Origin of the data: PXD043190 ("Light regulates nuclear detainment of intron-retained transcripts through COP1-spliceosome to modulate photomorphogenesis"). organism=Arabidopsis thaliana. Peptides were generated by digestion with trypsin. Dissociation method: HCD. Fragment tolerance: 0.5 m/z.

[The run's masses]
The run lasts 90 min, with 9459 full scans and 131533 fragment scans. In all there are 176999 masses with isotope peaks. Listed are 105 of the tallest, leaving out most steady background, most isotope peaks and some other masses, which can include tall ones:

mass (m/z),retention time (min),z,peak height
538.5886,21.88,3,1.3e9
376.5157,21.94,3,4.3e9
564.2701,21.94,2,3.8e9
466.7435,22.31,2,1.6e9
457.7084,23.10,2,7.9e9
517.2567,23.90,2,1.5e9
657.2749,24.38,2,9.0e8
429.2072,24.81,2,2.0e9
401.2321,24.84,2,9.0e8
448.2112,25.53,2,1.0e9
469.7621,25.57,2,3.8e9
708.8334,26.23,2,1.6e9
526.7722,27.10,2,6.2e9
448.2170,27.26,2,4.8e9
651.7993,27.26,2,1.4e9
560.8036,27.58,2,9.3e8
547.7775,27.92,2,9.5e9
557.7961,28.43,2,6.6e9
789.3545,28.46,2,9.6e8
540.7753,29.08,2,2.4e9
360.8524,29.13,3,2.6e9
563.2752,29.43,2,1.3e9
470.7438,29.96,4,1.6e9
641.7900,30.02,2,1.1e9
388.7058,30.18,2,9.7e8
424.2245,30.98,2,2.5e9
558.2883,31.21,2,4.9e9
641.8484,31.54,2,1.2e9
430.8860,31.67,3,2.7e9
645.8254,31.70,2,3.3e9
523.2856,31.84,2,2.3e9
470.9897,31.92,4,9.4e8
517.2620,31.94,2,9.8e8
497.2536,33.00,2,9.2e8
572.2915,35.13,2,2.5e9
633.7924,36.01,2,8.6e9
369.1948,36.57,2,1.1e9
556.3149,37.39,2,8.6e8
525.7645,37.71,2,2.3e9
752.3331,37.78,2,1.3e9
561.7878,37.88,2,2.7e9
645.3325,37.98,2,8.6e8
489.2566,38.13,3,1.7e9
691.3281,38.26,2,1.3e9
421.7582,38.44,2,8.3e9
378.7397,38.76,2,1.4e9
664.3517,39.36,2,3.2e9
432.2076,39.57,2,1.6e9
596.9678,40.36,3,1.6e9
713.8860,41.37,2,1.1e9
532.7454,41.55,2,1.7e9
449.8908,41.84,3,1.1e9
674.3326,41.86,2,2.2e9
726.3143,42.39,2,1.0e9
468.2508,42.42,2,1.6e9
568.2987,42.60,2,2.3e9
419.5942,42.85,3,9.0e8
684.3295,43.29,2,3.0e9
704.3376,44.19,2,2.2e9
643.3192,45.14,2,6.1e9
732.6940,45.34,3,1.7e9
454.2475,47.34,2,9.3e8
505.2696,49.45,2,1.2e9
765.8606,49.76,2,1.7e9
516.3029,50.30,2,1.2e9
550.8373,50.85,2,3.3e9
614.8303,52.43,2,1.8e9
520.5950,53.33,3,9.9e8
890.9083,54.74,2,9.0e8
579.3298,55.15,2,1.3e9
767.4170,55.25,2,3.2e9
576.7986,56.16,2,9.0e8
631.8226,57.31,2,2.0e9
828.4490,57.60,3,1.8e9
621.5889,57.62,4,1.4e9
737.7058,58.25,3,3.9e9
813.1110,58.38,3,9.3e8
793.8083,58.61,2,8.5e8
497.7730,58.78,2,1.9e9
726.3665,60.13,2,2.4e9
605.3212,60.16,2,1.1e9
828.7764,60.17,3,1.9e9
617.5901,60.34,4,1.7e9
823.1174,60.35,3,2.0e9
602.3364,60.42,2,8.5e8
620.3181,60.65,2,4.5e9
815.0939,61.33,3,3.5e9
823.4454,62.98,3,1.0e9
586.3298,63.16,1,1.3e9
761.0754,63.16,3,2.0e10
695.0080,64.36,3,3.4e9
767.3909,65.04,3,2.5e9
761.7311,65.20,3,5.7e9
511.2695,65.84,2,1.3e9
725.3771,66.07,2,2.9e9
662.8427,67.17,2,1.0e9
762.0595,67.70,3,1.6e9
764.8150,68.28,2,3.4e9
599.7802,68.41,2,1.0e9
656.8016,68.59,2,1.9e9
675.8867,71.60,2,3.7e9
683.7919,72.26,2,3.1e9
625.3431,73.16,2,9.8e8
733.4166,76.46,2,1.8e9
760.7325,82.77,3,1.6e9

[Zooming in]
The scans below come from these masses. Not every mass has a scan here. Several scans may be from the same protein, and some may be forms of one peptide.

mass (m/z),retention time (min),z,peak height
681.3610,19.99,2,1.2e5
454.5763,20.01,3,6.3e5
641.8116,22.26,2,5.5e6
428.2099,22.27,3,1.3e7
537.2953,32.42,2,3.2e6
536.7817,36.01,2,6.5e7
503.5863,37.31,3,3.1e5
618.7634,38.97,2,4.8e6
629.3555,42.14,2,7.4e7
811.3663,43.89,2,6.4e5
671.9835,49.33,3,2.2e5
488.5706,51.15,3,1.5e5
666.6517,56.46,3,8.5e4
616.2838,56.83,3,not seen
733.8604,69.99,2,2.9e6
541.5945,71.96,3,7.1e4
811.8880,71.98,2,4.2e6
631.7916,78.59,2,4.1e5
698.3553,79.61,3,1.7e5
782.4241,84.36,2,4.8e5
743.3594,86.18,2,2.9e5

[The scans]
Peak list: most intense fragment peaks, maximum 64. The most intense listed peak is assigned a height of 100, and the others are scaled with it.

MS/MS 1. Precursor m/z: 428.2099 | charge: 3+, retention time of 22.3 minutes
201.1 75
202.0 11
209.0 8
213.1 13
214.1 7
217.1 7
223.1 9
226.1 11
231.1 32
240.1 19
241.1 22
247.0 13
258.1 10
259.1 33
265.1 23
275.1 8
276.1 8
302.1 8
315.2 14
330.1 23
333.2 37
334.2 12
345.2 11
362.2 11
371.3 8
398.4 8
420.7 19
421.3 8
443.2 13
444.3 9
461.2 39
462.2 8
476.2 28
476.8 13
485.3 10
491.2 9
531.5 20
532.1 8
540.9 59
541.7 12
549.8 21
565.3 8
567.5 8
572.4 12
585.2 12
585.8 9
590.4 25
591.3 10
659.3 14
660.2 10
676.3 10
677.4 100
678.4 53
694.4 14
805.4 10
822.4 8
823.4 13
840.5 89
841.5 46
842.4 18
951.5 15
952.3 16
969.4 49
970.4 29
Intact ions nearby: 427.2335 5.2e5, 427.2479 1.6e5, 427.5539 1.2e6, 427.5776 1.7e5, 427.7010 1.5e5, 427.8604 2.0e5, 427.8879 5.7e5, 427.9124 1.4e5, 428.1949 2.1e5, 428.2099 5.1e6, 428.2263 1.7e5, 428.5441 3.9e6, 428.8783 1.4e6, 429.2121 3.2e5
Peak labels: 677.4 [y6], 840.5 [y7], 540.9 [y9-H2O++], 678.4 [y6 M+1], 969.4 [y8], 841.5 [y7 M+1], 461.2 [y4], 333.2 [y3], 231.1 [y4++], 970.4 [y8 M+1], 590.4 [y5], 549.8 [y9++], 420.7 [y7++], 315.2 [y3-H2O], 443.2 [b4], 823.4 [y7-NH3], 585.2 [y10++], 485.3 [y8++], 258.1 [y2-H2O], 591.3 [y5 M+1], 462.2 [y4 M+1], 276.1 [y2], 822.4 [b7]
Leading candidate: LAEEYSEKGEK (confident, 99%)

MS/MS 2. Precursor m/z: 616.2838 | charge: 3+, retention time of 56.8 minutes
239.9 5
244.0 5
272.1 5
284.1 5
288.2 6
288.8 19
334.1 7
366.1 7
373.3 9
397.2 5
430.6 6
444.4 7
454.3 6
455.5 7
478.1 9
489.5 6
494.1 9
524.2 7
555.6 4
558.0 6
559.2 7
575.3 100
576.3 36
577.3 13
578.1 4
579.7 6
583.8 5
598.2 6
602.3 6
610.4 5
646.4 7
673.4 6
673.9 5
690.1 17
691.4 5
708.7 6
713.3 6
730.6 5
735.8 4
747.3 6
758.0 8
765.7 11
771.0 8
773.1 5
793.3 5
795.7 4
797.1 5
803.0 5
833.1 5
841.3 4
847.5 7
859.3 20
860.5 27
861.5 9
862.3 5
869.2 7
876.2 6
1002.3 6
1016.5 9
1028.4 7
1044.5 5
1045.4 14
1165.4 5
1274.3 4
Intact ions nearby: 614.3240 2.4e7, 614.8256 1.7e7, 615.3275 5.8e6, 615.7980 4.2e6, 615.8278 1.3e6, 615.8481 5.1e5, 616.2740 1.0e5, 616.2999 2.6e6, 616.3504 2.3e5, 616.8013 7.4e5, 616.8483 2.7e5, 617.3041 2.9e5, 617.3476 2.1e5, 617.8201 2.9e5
Peak labels: 575.3 [y5], 576.3 [y5 M+1], 860.5 [y8], 859.3 [b8], 690.1 [y6], 861.5 [y8 M+1], 373.3 [y3-H2O], 478.1 [y4], 494.1 [b9++], 673.4 [b6], 708.7 [y14++], 598.2 [b5-H2O], 713.3 [b7-NH3], 284.1 [b2], 1044.5 [b10], 841.3 [b8-H2O]
Leading candidate: WPFQGGGEQGLDPSSER (confident, 99%)

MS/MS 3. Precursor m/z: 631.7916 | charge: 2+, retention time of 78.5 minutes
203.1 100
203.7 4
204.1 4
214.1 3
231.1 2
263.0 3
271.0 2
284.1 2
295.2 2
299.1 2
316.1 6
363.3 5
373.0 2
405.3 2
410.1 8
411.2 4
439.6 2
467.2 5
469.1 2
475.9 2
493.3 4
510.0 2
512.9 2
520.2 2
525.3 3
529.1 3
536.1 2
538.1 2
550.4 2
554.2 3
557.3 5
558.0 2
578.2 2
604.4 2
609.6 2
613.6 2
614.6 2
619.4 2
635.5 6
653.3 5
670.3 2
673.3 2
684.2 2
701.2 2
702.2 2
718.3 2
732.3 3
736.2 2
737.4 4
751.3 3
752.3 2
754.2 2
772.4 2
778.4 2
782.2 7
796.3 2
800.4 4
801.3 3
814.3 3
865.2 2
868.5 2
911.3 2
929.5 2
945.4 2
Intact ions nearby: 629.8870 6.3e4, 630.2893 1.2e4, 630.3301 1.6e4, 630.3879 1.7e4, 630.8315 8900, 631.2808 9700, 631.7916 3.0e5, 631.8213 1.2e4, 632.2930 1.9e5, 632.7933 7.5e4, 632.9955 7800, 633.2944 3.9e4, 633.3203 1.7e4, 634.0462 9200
Peak labels: 203.1 [y2], 410.1 [b3], 782.2 [b7-H2O], 316.1 [y3], 557.3 [b4], 800.4 [b7], 529.1 [a4], 701.2 [b6], 929.5 [b8-H2O]
Leading candidate: FM(+15.99)DFGSVFLPS (confident, 99%)

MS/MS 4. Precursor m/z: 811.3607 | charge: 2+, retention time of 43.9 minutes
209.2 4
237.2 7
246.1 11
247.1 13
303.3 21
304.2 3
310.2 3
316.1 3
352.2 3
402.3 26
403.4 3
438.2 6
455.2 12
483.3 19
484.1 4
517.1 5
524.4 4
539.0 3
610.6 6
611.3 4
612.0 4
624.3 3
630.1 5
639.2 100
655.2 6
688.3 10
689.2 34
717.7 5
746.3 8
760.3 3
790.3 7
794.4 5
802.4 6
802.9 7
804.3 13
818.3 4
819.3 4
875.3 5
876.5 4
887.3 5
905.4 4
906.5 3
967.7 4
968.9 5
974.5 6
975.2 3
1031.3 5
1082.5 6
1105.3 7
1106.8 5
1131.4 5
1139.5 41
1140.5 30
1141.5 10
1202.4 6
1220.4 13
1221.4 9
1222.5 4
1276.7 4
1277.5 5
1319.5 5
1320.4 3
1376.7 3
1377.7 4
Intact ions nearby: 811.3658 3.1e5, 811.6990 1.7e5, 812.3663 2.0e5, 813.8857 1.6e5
Peak labels: 639.2 [y12++], 1139.5 [y11], 689.2 [b13++], 1140.5 [y11 M+1], 402.3 [y4], 303.3 [y3], 483.3 [b4], 804.3 [y8], 247.1 [b2], 1220.4 [b11], 455.2 [a4], 246.1 [y2], 688.3 [y13++], 1221.4 [b11 M+1], 746.3 [y14++], 790.3 [a7], 1105.3 [b10], 802.4 [precursor-H2O++], 1082.5 [y10], 655.2 [b6], 1202.4 [b11-H2O], 1319.5 [b12], 887.3 [b8-H2O], 1276.7 [y12], 818.3 [b7], 905.4 [b8], 1320.4 [b12 M+1], 403.4 [y4 M+1]
Leading candidate: MDVHGDYSAEDVGVK (confident, 99%)

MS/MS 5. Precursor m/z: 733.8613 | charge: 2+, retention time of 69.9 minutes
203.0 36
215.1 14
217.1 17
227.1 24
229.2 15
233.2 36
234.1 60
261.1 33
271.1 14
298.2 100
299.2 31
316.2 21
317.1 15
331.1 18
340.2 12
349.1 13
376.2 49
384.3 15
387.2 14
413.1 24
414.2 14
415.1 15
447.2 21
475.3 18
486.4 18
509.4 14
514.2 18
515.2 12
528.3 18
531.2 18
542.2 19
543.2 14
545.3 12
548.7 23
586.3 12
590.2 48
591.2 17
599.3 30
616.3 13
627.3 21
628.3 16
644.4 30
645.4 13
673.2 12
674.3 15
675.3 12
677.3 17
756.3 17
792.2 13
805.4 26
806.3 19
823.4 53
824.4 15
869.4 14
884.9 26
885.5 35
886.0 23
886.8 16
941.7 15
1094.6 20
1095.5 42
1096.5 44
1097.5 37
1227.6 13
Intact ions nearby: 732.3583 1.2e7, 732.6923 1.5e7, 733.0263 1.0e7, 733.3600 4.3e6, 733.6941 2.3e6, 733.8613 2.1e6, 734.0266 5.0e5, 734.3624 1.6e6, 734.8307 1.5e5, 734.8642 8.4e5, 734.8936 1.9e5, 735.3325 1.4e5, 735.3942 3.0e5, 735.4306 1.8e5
Peak labels: 234.1 [y2], 823.4 [y7], 233.2 [a2], 261.1 [b2], 644.4 [b6], 805.4 [y7-H2O], 627.3 [b6-NH3], 331.1 [y3-H2O], 514.2 [b5-NH3], 531.2 [b5], 217.1 [y2-NH3], 824.4 [y7 M+1], 349.1 [y3], 645.4 [b6 M+1]
Leading candidate: LFVGNLPYDVDSQ (likely, 75%)

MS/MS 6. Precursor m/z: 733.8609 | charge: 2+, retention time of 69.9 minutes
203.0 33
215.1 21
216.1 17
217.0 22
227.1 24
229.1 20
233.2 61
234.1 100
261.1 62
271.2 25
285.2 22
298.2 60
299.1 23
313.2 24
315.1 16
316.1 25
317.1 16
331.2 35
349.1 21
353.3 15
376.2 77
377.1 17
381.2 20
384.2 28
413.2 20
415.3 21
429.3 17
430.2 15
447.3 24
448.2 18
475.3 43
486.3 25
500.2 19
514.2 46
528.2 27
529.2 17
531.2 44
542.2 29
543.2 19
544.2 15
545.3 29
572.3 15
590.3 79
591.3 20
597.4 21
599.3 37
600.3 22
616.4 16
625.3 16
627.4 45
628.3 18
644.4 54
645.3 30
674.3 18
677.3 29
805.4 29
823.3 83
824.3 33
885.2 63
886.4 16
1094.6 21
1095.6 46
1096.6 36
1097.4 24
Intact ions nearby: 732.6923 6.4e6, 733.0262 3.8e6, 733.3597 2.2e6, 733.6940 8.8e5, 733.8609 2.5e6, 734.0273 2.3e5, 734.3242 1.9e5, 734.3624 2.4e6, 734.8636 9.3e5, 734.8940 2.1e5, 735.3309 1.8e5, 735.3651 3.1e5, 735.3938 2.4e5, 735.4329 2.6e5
Peak labels: 234.1 [y2], 823.3 [y7], 261.1 [b2], 233.2 [a2], 644.4 [b6], 514.2 [b5-NH3], 531.2 [b5], 331.2 [y3-H2O], 824.3 [y7 M+1], 217.0 [y2-NH3], 349.1 [y3], 448.2 [y4], 616.4 [a6]
Leading candidate: LFVGNLPYDVDSQ (confident, 99%)

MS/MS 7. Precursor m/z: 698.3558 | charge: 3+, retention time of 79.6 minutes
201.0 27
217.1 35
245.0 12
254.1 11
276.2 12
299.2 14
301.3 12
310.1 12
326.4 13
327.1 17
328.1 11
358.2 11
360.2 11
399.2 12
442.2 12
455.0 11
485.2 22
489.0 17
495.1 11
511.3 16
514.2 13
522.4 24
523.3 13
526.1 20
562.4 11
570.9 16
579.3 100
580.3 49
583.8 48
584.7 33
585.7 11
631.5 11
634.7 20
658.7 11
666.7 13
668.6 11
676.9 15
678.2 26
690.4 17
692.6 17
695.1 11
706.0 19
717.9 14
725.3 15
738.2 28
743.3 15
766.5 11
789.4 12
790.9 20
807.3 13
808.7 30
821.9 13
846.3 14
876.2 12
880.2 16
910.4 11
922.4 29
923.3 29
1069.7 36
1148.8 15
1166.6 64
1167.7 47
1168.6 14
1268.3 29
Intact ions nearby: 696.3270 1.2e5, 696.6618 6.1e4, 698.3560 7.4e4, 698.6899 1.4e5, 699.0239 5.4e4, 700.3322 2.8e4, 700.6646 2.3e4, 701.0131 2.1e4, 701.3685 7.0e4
Peak labels: 579.3 [y5], 1166.6 [y10], 580.3 [y5 M+1], 583.8 [y10++], 1167.7 [y10 M+1], 1069.7 [y9], 922.4 [y8], 678.2 [y6], 522.4 [y4], 634.7 [y11++ or b12-H2O++], 692.6 [precursor-H2O+++], 807.3 [y7], 514.2 [b5], 789.4 [y7-H2O], 254.1 [b3-H2O], 562.4 [y5-NH3]
Leading candidate: AISLESPQTPFDEVGSFLR (confident, 99%)

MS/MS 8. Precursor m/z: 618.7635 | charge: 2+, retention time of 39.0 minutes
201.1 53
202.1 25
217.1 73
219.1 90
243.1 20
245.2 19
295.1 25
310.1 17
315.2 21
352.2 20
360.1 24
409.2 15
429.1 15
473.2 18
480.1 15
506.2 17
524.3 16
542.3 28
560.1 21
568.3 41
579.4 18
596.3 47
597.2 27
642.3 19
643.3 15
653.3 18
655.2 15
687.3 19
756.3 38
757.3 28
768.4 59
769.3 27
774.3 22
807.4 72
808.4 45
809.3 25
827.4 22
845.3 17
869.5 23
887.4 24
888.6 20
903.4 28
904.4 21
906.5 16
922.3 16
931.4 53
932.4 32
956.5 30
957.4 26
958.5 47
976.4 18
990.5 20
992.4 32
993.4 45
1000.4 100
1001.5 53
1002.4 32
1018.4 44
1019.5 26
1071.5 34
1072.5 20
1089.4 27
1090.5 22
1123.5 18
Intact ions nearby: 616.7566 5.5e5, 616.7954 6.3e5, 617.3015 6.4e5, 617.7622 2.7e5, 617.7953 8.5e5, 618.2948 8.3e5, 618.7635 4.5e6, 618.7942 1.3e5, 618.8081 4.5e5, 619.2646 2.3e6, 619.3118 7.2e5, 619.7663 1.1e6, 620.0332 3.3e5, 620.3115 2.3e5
Peak labels: 1000.4 [b9-H2O], 219.1 [y2], 217.1 [a2], 768.4 [b7], 931.4 [b8], 1001.5 [b9-H2O M+1], 201.1 [y2-H2O], 596.3 [b5], 1018.4 [b9], 992.4 [y9], 932.4 [b8 M+1], 903.4 [a8], 769.3 [b7 M+1], 1089.4 [b10], 1019.5 [b9 M+1], 360.1 [b3], 1090.5 [b10 M+1], 990.5 [a9], 245.2 [b2], 1123.5 [y10], 653.3 [b6]
Leading candidate: LMDVHGDYSAE (confident, 99%)

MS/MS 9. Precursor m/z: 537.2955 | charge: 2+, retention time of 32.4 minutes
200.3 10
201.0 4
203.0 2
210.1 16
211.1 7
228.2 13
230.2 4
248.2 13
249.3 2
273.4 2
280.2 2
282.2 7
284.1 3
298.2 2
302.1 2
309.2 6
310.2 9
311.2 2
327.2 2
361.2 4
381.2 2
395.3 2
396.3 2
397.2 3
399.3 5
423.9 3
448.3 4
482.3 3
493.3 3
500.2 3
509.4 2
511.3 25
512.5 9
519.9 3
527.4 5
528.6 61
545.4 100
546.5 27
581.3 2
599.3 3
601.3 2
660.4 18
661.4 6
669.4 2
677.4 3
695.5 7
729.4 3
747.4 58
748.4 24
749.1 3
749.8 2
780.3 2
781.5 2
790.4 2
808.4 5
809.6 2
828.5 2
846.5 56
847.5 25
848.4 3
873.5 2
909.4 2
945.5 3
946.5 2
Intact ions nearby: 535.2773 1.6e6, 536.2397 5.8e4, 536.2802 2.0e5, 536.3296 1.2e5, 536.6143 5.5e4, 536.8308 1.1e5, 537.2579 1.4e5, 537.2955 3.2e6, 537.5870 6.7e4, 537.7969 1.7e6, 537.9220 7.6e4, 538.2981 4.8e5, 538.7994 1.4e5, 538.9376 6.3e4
Peak labels: 545.4 [y5], 528.6 [precursor-H2O++], 747.4 [y7], 846.5 [y8], 546.5 [y5 M+1], 847.5 [y8 M+1], 511.3 [b5-H2O], 748.4 [y7 M+1], 660.4 [y6], 210.1 [b2-H2O], 248.2 [y2], 228.2 [b2], 200.3 [a2], 512.5 [b5-H2O M+1], 310.2 [b3-NH3], 309.2 [b3-H2O], 661.4 [y6 M+1], 808.4 [b8-H2O], 527.4 [y5-H2O], 361.2 [y3], 448.3 [y4], 230.2 [y2-H2O], 945.5 [y9], 397.2 [b4-NH3], 729.4 [y7-H2O], 396.3 [b4-H2O], 828.5 [y8-H2O], 909.4 [b9-H2O], 946.5 [y9 M+1], 327.2 [b3]
Leading candidate: QVVSDPSLTK (confident, 99%)

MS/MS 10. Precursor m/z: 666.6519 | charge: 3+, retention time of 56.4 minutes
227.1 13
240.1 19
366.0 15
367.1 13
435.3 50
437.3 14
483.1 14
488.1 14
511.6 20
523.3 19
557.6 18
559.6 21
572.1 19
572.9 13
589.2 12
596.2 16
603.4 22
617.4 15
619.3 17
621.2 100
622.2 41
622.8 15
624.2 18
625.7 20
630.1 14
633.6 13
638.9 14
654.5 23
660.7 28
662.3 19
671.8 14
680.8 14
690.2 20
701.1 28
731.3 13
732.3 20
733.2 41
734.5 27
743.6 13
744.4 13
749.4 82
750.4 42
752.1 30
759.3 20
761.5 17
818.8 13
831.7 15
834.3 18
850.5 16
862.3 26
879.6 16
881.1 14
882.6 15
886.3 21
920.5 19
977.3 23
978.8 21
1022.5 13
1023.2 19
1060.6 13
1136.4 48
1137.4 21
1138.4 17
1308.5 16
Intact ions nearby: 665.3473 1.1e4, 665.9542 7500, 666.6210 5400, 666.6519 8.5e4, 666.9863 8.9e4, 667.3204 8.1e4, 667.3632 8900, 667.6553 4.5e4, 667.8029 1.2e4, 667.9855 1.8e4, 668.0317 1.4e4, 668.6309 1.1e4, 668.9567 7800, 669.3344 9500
Peak labels: 621.2 [y5 or b5], 749.4 [y6], 435.3 [y3], 1136.4 [b11], 750.4 [y6 M+1], 660.7 [precursor-H2O+++], 734.5 [b6], 862.3 [y7], 603.4 [b5-H2O or y5-H2O], 1137.4 [b11 M+1], 625.7 [b12++], 732.3 [y6-NH3], 511.6 [b10++], 483.1 [b9++], 1022.5 [b10], 731.3 [y6-H2O], 589.2 [y11++]
Leading candidate: KFMDVISGSGNIQADMER (probable, 90%)

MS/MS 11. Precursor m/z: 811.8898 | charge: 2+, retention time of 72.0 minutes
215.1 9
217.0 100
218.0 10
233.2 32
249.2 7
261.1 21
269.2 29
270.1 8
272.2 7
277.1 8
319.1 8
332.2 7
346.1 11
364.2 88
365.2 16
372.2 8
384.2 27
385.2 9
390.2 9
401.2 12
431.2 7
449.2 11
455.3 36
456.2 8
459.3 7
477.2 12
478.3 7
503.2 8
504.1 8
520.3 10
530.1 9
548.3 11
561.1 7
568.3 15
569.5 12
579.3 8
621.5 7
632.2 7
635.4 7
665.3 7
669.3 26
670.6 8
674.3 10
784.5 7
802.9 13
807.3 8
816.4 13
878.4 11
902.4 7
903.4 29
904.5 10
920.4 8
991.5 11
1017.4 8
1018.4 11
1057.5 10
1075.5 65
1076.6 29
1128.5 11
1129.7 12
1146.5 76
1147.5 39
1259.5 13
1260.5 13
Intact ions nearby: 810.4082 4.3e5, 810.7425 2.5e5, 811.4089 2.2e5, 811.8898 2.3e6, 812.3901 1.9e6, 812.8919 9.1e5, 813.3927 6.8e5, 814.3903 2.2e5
Peak labels: 217.0 [b2], 364.2 [b3], 1146.5 [y11], 1075.5 [y10], 1147.5 [y11 M+1], 455.3 [y4], 903.4 [y8], 269.2 [y2], 1076.6 [y10 M+1], 384.2 [y3], 669.3 [y6], 365.2 [b3 M+1], 568.3 [y5], 816.4 [y7], 1259.5 [y12], 802.9 [precursor-H2O++], 1260.5 [y12 M+1], 477.2 [b4], 449.2 [a4], 1018.4 [y9], 346.1 [b3-H2O], 1128.5 [y11-H2O], 548.3 [b5], 520.3 [a5], 1057.5 [y10-H2O], 904.5 [y8 M+1], 385.2 [y3 M+1], 456.2 [y4 M+1], 807.3 [b8], 621.5 [y12-H2O++], 459.3 [b4-H2O]
Leading candidate: SEFLAGDSFTLADLH (confident, 99%)

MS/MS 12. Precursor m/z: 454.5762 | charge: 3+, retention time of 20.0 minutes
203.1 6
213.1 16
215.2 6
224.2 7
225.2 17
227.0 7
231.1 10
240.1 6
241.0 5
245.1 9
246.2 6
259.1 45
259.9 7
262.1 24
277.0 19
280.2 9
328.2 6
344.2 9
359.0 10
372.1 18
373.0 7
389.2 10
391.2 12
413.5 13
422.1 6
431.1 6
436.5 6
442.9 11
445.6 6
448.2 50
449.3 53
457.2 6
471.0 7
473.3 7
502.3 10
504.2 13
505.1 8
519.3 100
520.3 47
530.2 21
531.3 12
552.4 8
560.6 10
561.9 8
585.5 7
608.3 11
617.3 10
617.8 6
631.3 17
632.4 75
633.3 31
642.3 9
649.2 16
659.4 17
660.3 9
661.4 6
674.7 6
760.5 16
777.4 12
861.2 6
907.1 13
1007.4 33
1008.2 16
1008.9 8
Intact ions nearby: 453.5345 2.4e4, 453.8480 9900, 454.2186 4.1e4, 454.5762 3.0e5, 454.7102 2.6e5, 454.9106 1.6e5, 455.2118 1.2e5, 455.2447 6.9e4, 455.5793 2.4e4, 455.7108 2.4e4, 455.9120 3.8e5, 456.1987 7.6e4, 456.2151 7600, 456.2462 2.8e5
Peak labels: 448.2 [precursor-H2O+++], 1007.4 [y8], 262.1 [y2], 225.2 [b2-NH3], 1008.2 [y8 M+1], 649.2 [y5], 504.2 [y8++], 777.4 [y6], 391.2 [y3], 608.3 [b10++ or y10-H2O++], 617.3 [y10++], 502.3 [y4-H2O], 560.6 [y9++], 389.2 [y6++], 245.1 [y2-NH3], 224.2 [b2-H2O]
Leading candidate: KLITEKEEEDK (confident, 99%)

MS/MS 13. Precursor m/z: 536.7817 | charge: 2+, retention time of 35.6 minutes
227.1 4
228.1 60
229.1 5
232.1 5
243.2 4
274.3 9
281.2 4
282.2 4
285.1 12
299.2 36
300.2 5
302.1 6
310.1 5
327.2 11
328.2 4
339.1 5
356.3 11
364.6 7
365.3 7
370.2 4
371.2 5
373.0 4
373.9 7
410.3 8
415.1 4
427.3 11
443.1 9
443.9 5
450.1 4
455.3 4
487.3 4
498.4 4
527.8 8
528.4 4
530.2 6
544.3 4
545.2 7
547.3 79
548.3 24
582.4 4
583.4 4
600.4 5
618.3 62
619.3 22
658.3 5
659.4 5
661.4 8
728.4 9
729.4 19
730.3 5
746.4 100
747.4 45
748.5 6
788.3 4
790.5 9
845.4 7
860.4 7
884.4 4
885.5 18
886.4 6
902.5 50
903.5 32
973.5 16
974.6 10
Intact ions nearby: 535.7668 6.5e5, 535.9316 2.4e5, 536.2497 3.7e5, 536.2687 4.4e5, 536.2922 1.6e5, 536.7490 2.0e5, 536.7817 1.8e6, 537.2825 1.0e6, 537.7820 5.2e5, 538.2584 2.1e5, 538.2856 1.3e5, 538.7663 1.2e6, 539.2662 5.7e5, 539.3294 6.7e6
Peak labels: 746.4 [y7], 547.3 [y5], 618.3 [y6], 228.1 [b3], 902.5 [y9], 747.4 [y7 M+1], 299.2 [a4], 903.5 [y9 M+1], 548.3 [y5 M+1], 619.3 [y6 M+1], 729.4 [y7-NH3], 885.5 [y9-NH3], 973.5 [y10], 327.2 [b4], 974.6 [y10 M+1], 728.4 [y7-H2O], 274.3 [y5++], 527.8 [precursor-H2O++], 845.4 [y8], 886.4 [y9-NH3 M+1], 530.2 [y5-NH3], 730.3 [y7-NH3 M+1], 232.1 [y2], 450.1 [y4], 884.4 [y9-H2O], 487.3 [y10++], 498.4 [a6], 455.3 [b5]
Leading candidate: VAGVQAPSMGR (confident, 99%)

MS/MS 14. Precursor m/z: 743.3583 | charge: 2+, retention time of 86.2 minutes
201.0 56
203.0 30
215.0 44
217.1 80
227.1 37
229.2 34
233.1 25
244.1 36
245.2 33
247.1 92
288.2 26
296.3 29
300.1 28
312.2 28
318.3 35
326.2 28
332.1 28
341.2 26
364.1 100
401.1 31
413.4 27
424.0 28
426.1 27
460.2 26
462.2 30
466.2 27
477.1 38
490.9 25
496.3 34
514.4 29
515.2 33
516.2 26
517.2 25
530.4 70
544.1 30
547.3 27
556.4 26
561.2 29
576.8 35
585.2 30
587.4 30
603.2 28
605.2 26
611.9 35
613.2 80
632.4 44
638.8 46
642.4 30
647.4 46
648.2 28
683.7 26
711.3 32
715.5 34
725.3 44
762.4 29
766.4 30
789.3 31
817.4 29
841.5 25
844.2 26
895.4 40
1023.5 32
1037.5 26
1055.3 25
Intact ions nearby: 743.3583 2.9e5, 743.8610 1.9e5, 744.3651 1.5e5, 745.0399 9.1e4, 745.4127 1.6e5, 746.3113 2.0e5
Relative to scan 11, the neutral mass is about 137.06 Da lighter. Recurring here: that scan's b2, b3 and b4. Shifted by that mass: scan 11's y3 to 247.1 (y2 here), y4 to 318.3 (y3 here), y8 to 766.4 (y7 here).
Peak labels: 364.1 [b3], 247.1 [y2], 217.1 [b2], 477.1 [b4], 318.3 [y3], 789.3 [b8-H2O], 766.4 [y7], 514.4 [y5-H2O], 300.1 [y3-H2O], 605.2 [b6], 1037.5 [b10-H2O]
Leading candidate: SEFLAGDSFTLADL (confident, 99%)

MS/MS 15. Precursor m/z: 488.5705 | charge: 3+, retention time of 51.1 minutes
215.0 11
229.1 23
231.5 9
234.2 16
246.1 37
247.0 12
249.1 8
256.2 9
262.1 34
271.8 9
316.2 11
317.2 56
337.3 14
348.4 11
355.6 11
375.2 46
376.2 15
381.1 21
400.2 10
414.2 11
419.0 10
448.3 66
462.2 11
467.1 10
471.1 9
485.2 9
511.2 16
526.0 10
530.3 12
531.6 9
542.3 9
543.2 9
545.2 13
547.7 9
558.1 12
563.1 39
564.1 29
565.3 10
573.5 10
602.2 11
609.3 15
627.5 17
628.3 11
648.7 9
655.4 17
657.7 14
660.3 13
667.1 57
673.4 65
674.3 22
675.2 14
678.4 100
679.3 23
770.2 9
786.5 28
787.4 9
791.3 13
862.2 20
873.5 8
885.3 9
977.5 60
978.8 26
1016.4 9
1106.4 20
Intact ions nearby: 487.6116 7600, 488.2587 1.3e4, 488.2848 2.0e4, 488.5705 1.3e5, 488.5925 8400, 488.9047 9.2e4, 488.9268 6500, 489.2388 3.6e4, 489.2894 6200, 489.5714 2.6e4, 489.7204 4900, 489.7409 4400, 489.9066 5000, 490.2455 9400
Peak labels: 678.4 [y6], 448.3 [y4], 673.4 [b7], 977.5 [y9], 667.1 [y13++], 317.2 [y3], 563.1 [y5], 246.1 [b3 or y2], 786.5 [b8], 679.3 [y6 M+1], 674.3 [b7 M+1], 337.3 [b7++], 660.3 [y6-H2O], 791.3 [y7], 787.4 [b8 M+1], 1016.4 [b10]
Leading candidate: MGGLKDAIDDMAAR (confident, 99%)

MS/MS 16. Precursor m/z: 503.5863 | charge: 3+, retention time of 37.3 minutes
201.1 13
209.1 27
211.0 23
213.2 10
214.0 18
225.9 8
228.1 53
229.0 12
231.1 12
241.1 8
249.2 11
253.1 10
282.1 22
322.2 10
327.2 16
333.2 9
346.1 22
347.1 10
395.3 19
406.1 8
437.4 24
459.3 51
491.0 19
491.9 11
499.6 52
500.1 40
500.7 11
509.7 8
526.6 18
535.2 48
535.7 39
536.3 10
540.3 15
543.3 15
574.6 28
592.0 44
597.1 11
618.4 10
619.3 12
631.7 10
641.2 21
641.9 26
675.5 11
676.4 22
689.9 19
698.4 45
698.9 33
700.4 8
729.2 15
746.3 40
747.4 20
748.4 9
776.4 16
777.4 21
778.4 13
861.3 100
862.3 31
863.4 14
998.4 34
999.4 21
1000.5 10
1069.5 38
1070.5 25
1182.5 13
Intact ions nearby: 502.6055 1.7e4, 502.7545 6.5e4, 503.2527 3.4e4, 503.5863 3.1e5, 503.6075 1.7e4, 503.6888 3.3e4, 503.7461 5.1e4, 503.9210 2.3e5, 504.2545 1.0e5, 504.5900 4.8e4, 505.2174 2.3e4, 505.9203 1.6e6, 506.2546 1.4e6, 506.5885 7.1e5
Peak labels: 861.3 [y8], 228.1 [b2], 499.6 [y9++], 459.3 [y4], 535.2 [y10++], 698.4 [y13++], 592.0 [y11++], 746.3 [y7], 1069.5 [y10], 998.4 [y9], 862.3 [y8 M+1], 1070.5 [y10 M+1], 346.1 [y3], 999.4 [y9 M+1], 641.2 [y12++], 747.4 [y7 M+1], 327.2 [b3], 1182.5 [y11]
Leading candidate: LNVIAHDGDDLGNR (confident, 99%)

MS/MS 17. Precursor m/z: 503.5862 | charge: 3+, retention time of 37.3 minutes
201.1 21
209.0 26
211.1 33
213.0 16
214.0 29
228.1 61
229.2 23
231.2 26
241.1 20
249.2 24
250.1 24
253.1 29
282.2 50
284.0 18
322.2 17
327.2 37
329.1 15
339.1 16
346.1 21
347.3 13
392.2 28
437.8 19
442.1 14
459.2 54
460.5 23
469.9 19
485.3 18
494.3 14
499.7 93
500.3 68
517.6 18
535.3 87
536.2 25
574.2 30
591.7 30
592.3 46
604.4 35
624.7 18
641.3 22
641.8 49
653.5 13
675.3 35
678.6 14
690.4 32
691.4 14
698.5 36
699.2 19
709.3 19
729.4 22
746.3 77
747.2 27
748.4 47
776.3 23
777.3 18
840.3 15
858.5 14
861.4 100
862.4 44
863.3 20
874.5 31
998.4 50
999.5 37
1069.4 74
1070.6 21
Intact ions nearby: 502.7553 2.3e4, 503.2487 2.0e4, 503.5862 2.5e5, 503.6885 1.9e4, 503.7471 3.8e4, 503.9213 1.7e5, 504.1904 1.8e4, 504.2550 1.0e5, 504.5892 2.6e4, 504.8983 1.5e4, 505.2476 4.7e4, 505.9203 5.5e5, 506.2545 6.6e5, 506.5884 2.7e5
The same precursor as scan 16 and at about the same time. The peaks in common include scan 16's y8, y9, y9++, y10, y10++, y11++, y12++ and y13++.
Peak labels: 861.4 [y8], 499.7 [y9++], 535.3 [y10++], 746.3 [y7], 1069.4 [y10], 228.1 [b2], 459.2 [y4], 998.4 [y9], 592.3 [y11++], 862.4 [y8 M+1], 999.5 [y9 M+1], 327.2 [b3], 698.5 [y13++], 211.1 [b2-NH3], 574.2 [y5], 747.2 [y7 M+1], 641.3 [y12++], 346.1 [y3], 1070.6 [y10 M+1], 329.1 [y3-NH3], 494.3 [b5-NH3]
Leading candidate: LNVIAHDGDDLGNR (confident, 99%)

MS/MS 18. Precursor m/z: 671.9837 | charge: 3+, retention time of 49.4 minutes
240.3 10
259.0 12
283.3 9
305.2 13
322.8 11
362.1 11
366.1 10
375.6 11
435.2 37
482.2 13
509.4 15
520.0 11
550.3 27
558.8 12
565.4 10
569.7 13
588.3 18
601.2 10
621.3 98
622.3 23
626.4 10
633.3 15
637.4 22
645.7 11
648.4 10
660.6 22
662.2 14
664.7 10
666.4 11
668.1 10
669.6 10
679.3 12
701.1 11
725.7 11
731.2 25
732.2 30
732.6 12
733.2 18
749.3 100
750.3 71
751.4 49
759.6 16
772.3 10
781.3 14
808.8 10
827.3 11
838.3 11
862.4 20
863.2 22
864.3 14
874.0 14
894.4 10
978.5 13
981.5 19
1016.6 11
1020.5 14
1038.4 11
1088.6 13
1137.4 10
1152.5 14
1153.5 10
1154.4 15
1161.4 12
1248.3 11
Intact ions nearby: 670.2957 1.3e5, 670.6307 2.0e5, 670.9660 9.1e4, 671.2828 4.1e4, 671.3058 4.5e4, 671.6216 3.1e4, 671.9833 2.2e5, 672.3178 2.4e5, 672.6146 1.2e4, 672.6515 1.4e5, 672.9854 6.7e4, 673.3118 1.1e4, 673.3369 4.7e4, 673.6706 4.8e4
Compared with scan 10, the neutral mass is about 16.00 Da heavier. Recurring here: scan 10's y3, y6 and y7. Moved by the same mass: scan 10's b10 to 1038.4, b11 to 1152.5.
Peak labels: 749.3 [y6], 621.3 [y5], 435.2 [y3], 550.3 [y4], 622.3 [y5 M+1], 637.4 [b5], 862.4 [y7], 981.5 [b9], 1152.5 [b11], 1020.5 [b10-H2O], 482.2 [b9-H2O++], 1038.4 [b10], 1153.5 [b11 M+1], 894.4 [b8]
Leading candidate: KFM(+15.99)DVISGSGNIQADMER (confident, 99%)

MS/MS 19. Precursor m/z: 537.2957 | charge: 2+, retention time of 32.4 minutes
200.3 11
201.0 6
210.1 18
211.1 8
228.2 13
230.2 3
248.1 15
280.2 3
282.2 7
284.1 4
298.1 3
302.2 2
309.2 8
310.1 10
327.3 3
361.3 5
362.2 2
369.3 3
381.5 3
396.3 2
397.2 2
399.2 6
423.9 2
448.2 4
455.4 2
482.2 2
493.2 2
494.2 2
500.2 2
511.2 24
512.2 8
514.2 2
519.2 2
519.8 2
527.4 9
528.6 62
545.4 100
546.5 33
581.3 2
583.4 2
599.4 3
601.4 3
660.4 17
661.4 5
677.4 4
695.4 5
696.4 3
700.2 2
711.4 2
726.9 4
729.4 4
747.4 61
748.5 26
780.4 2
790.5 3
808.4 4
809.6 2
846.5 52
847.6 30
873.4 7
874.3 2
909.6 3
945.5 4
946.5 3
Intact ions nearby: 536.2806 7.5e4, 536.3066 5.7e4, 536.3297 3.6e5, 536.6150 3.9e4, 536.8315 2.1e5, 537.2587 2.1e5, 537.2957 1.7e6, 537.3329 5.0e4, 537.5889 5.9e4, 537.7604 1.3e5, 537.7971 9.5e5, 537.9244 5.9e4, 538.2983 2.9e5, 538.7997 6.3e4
The same precursor as scan 9 and at about the same time. Recurring here: scan 9's y2, y3, y4, y5, y6, y7, y8 and y9.
Peak labels: 545.4 [y5], 528.6 [precursor-H2O++], 747.4 [y7], 846.5 [y8], 546.5 [y5 M+1], 847.6 [y8 M+1], 748.5 [y7 M+1], 511.2 [b5-H2O], 210.1 [b2-H2O], 660.4 [y6], 248.1 [y2], 228.2 [b2], 200.3 [a2], 310.1 [b3-NH3], 527.4 [y5-H2O], 512.2 [b5-H2O M+1], 309.2 [b3-H2O], 361.3 [y3], 695.4 [b7-H2O], 661.4 [y6 M+1], 808.4 [b8-H2O], 448.2 [y4], 945.5 [y9], 729.4 [y7-H2O], 230.2 [y2-H2O], 327.3 [b3], 909.6 [b9-H2O], 946.5 [y9 M+1], 396.3 [b4-H2O]
Leading candidate: QVVSDPSLTK (confident, 99%)

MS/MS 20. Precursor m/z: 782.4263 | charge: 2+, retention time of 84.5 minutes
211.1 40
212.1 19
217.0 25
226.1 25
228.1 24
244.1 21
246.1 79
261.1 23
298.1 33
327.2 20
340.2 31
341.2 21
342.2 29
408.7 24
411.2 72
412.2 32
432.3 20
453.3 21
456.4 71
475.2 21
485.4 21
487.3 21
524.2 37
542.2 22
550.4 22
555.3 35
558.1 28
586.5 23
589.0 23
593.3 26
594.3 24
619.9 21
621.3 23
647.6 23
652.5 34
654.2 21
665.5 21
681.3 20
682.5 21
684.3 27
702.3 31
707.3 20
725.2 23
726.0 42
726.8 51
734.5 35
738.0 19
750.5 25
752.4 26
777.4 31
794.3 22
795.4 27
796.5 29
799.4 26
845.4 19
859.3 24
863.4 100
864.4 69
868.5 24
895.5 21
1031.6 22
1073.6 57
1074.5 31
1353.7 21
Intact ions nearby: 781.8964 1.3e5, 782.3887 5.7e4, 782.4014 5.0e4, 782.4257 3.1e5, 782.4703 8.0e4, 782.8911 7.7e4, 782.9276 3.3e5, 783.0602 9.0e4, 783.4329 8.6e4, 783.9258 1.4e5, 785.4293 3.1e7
Peak labels: 863.4 [b8], 246.1 [y2], 411.2 [b4], 864.4 [b8 M+1], 1073.6 [b10], 211.1 [b2], 524.2 [b5], 734.5 [b7], 1074.5 [b10 M+1], 342.2 [y3-H2O], 684.3 [y6-NH3], 593.3 [a6], 228.1 [y2-H2O], 621.3 [b6], 1353.7 [y12], 845.4 [b8-H2O]
Leading candidate: LPAELPLEPLMNVQ (confident, 99%)

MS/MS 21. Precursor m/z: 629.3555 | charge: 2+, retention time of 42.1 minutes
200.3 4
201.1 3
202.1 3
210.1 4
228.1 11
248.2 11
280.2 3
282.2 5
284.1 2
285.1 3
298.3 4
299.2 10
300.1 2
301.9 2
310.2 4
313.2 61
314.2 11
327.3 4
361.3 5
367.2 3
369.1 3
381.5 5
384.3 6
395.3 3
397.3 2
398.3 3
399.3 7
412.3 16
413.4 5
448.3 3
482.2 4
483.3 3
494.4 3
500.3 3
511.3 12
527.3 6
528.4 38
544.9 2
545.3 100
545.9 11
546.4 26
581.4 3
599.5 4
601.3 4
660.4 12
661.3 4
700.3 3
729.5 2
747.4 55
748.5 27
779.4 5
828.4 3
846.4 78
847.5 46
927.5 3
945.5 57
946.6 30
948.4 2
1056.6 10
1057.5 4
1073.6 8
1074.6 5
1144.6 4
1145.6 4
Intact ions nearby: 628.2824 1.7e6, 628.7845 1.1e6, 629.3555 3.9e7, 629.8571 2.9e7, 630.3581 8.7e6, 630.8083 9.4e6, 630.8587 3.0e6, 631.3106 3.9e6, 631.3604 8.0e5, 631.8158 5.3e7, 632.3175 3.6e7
Relative to scan 19, the neutral mass is about 184.12 Da heavier. Shared peaks include scan 19's y2, y3, y4, y5, y6, y7, y8 and y9. Moved by the same mass: that scan's b2 to 412.3 (b4 here), b3 to 511.3 (b5 here).
Peak labels: 545.3 [y5], 846.4 [y8], 313.2 [b3], 945.5 [y9], 747.4 [y7], 847.5 [y8 M+1], 946.6 [y9 M+1], 748.5 [y7 M+1], 412.3 [b4], 511.3 [b5], 660.4 [y6], 248.2 [y2], 1056.6 [y10-NH3], 1073.6 [y10], 527.3 [y5-H2O], 384.3 [a4], 361.3 [y3], 1074.6 [y10 M+1], 413.4 [b4 M+1], 1057.5 [y10-NH3 M+1], 1144.6 [y11], 661.3 [y6 M+1], 1145.6 [y11 M+1], 581.4 [b6-NH3], 494.4 [b5-NH3], 927.5 [y9-H2O], 448.3 [y4], 828.4 [y8-H2O], 395.3 [b4-NH3], 729.5 [y7-H2O]
Leading candidate: LAQVVSDPSLTK (confident, 99%)

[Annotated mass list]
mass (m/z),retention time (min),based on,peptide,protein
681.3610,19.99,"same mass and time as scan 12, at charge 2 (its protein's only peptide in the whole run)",KLITEKEEEDK,Transmembrane CLPTM1 family protein (A0A5S9Y6K4) (rests on one peptide)
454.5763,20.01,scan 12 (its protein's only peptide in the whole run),KLITEKEEEDK,Transmembrane CLPTM1 family protein (A0A5S9Y6K4) (rests on one peptide)
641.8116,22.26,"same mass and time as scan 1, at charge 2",LAEEYSEKGEK,GSTF8
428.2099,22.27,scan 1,LAEEYSEKGEK,GSTF8
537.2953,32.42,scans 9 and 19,QVVSDPSLTK,PORB
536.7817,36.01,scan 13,VAGVQAPSMGR,TSN1
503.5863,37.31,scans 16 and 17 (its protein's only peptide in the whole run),LNVIAHDGDDLGNR,F12P21.4 (rests on one peptide)
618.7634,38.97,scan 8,LMDVHGDYSAE,RPS3AA
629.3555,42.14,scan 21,LAQVVSDPSLTK,PORB
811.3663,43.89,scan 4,MDVHGDYSAEDVGVK,RPS3AA
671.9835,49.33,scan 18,KFM(+15.99)DVISGSGNIQADMER,GLTP1
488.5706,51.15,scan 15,MGGLKDAIDDMAAR,ACA10
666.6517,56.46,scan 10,KFMDVISGSGNIQADMER,GLTP1
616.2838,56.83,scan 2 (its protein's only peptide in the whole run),WPFQGGGEQGLDPSSER,CLPF (rests on one peptide)
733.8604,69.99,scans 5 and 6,LFVGNLPYDVDSQ,CP31B
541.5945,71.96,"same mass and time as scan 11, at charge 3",SEFLAGDSFTLADLH,GSTF8
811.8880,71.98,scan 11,SEFLAGDSFTLADLH,GSTF8
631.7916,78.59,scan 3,FM(+15.99)DFGSVFLPS,TSN1
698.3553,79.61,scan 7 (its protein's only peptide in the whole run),AISLESPQTPFDEVGSFLR,RUS6 (rests on one peptide)
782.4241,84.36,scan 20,LPAELPLEPLMNVQ,PAT22
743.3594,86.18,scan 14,SEFLAGDSFTLADL,GSTF8

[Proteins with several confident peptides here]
- Scans 1, 11 and 14: 3 peptides of Glutathione S-transferase F8, chloroplastic (GSTF8, Q96266). These scans cover residues 123-133 and 204-218 of its 263 residues.
- Scans 3 and 13: 2 peptides of Ribonuclease TUDOR 1 (TSN1, Q8VZG7). These scans cover residues 216-226 and 475-485 of its 991 residues.
- Scans 4 and 8: 2 peptides of Small ribosomal subunit protein eS1z (RPS3AA, Q9CAV0). These scans cover residues 228-243 of its 262 residues.
- Scans 9, 19 and 21: 2 peptides of Protochlorophyllide reductase B, chloroplastic (PORB, P21218). These scans cover residues 348-359 of its 401 residues.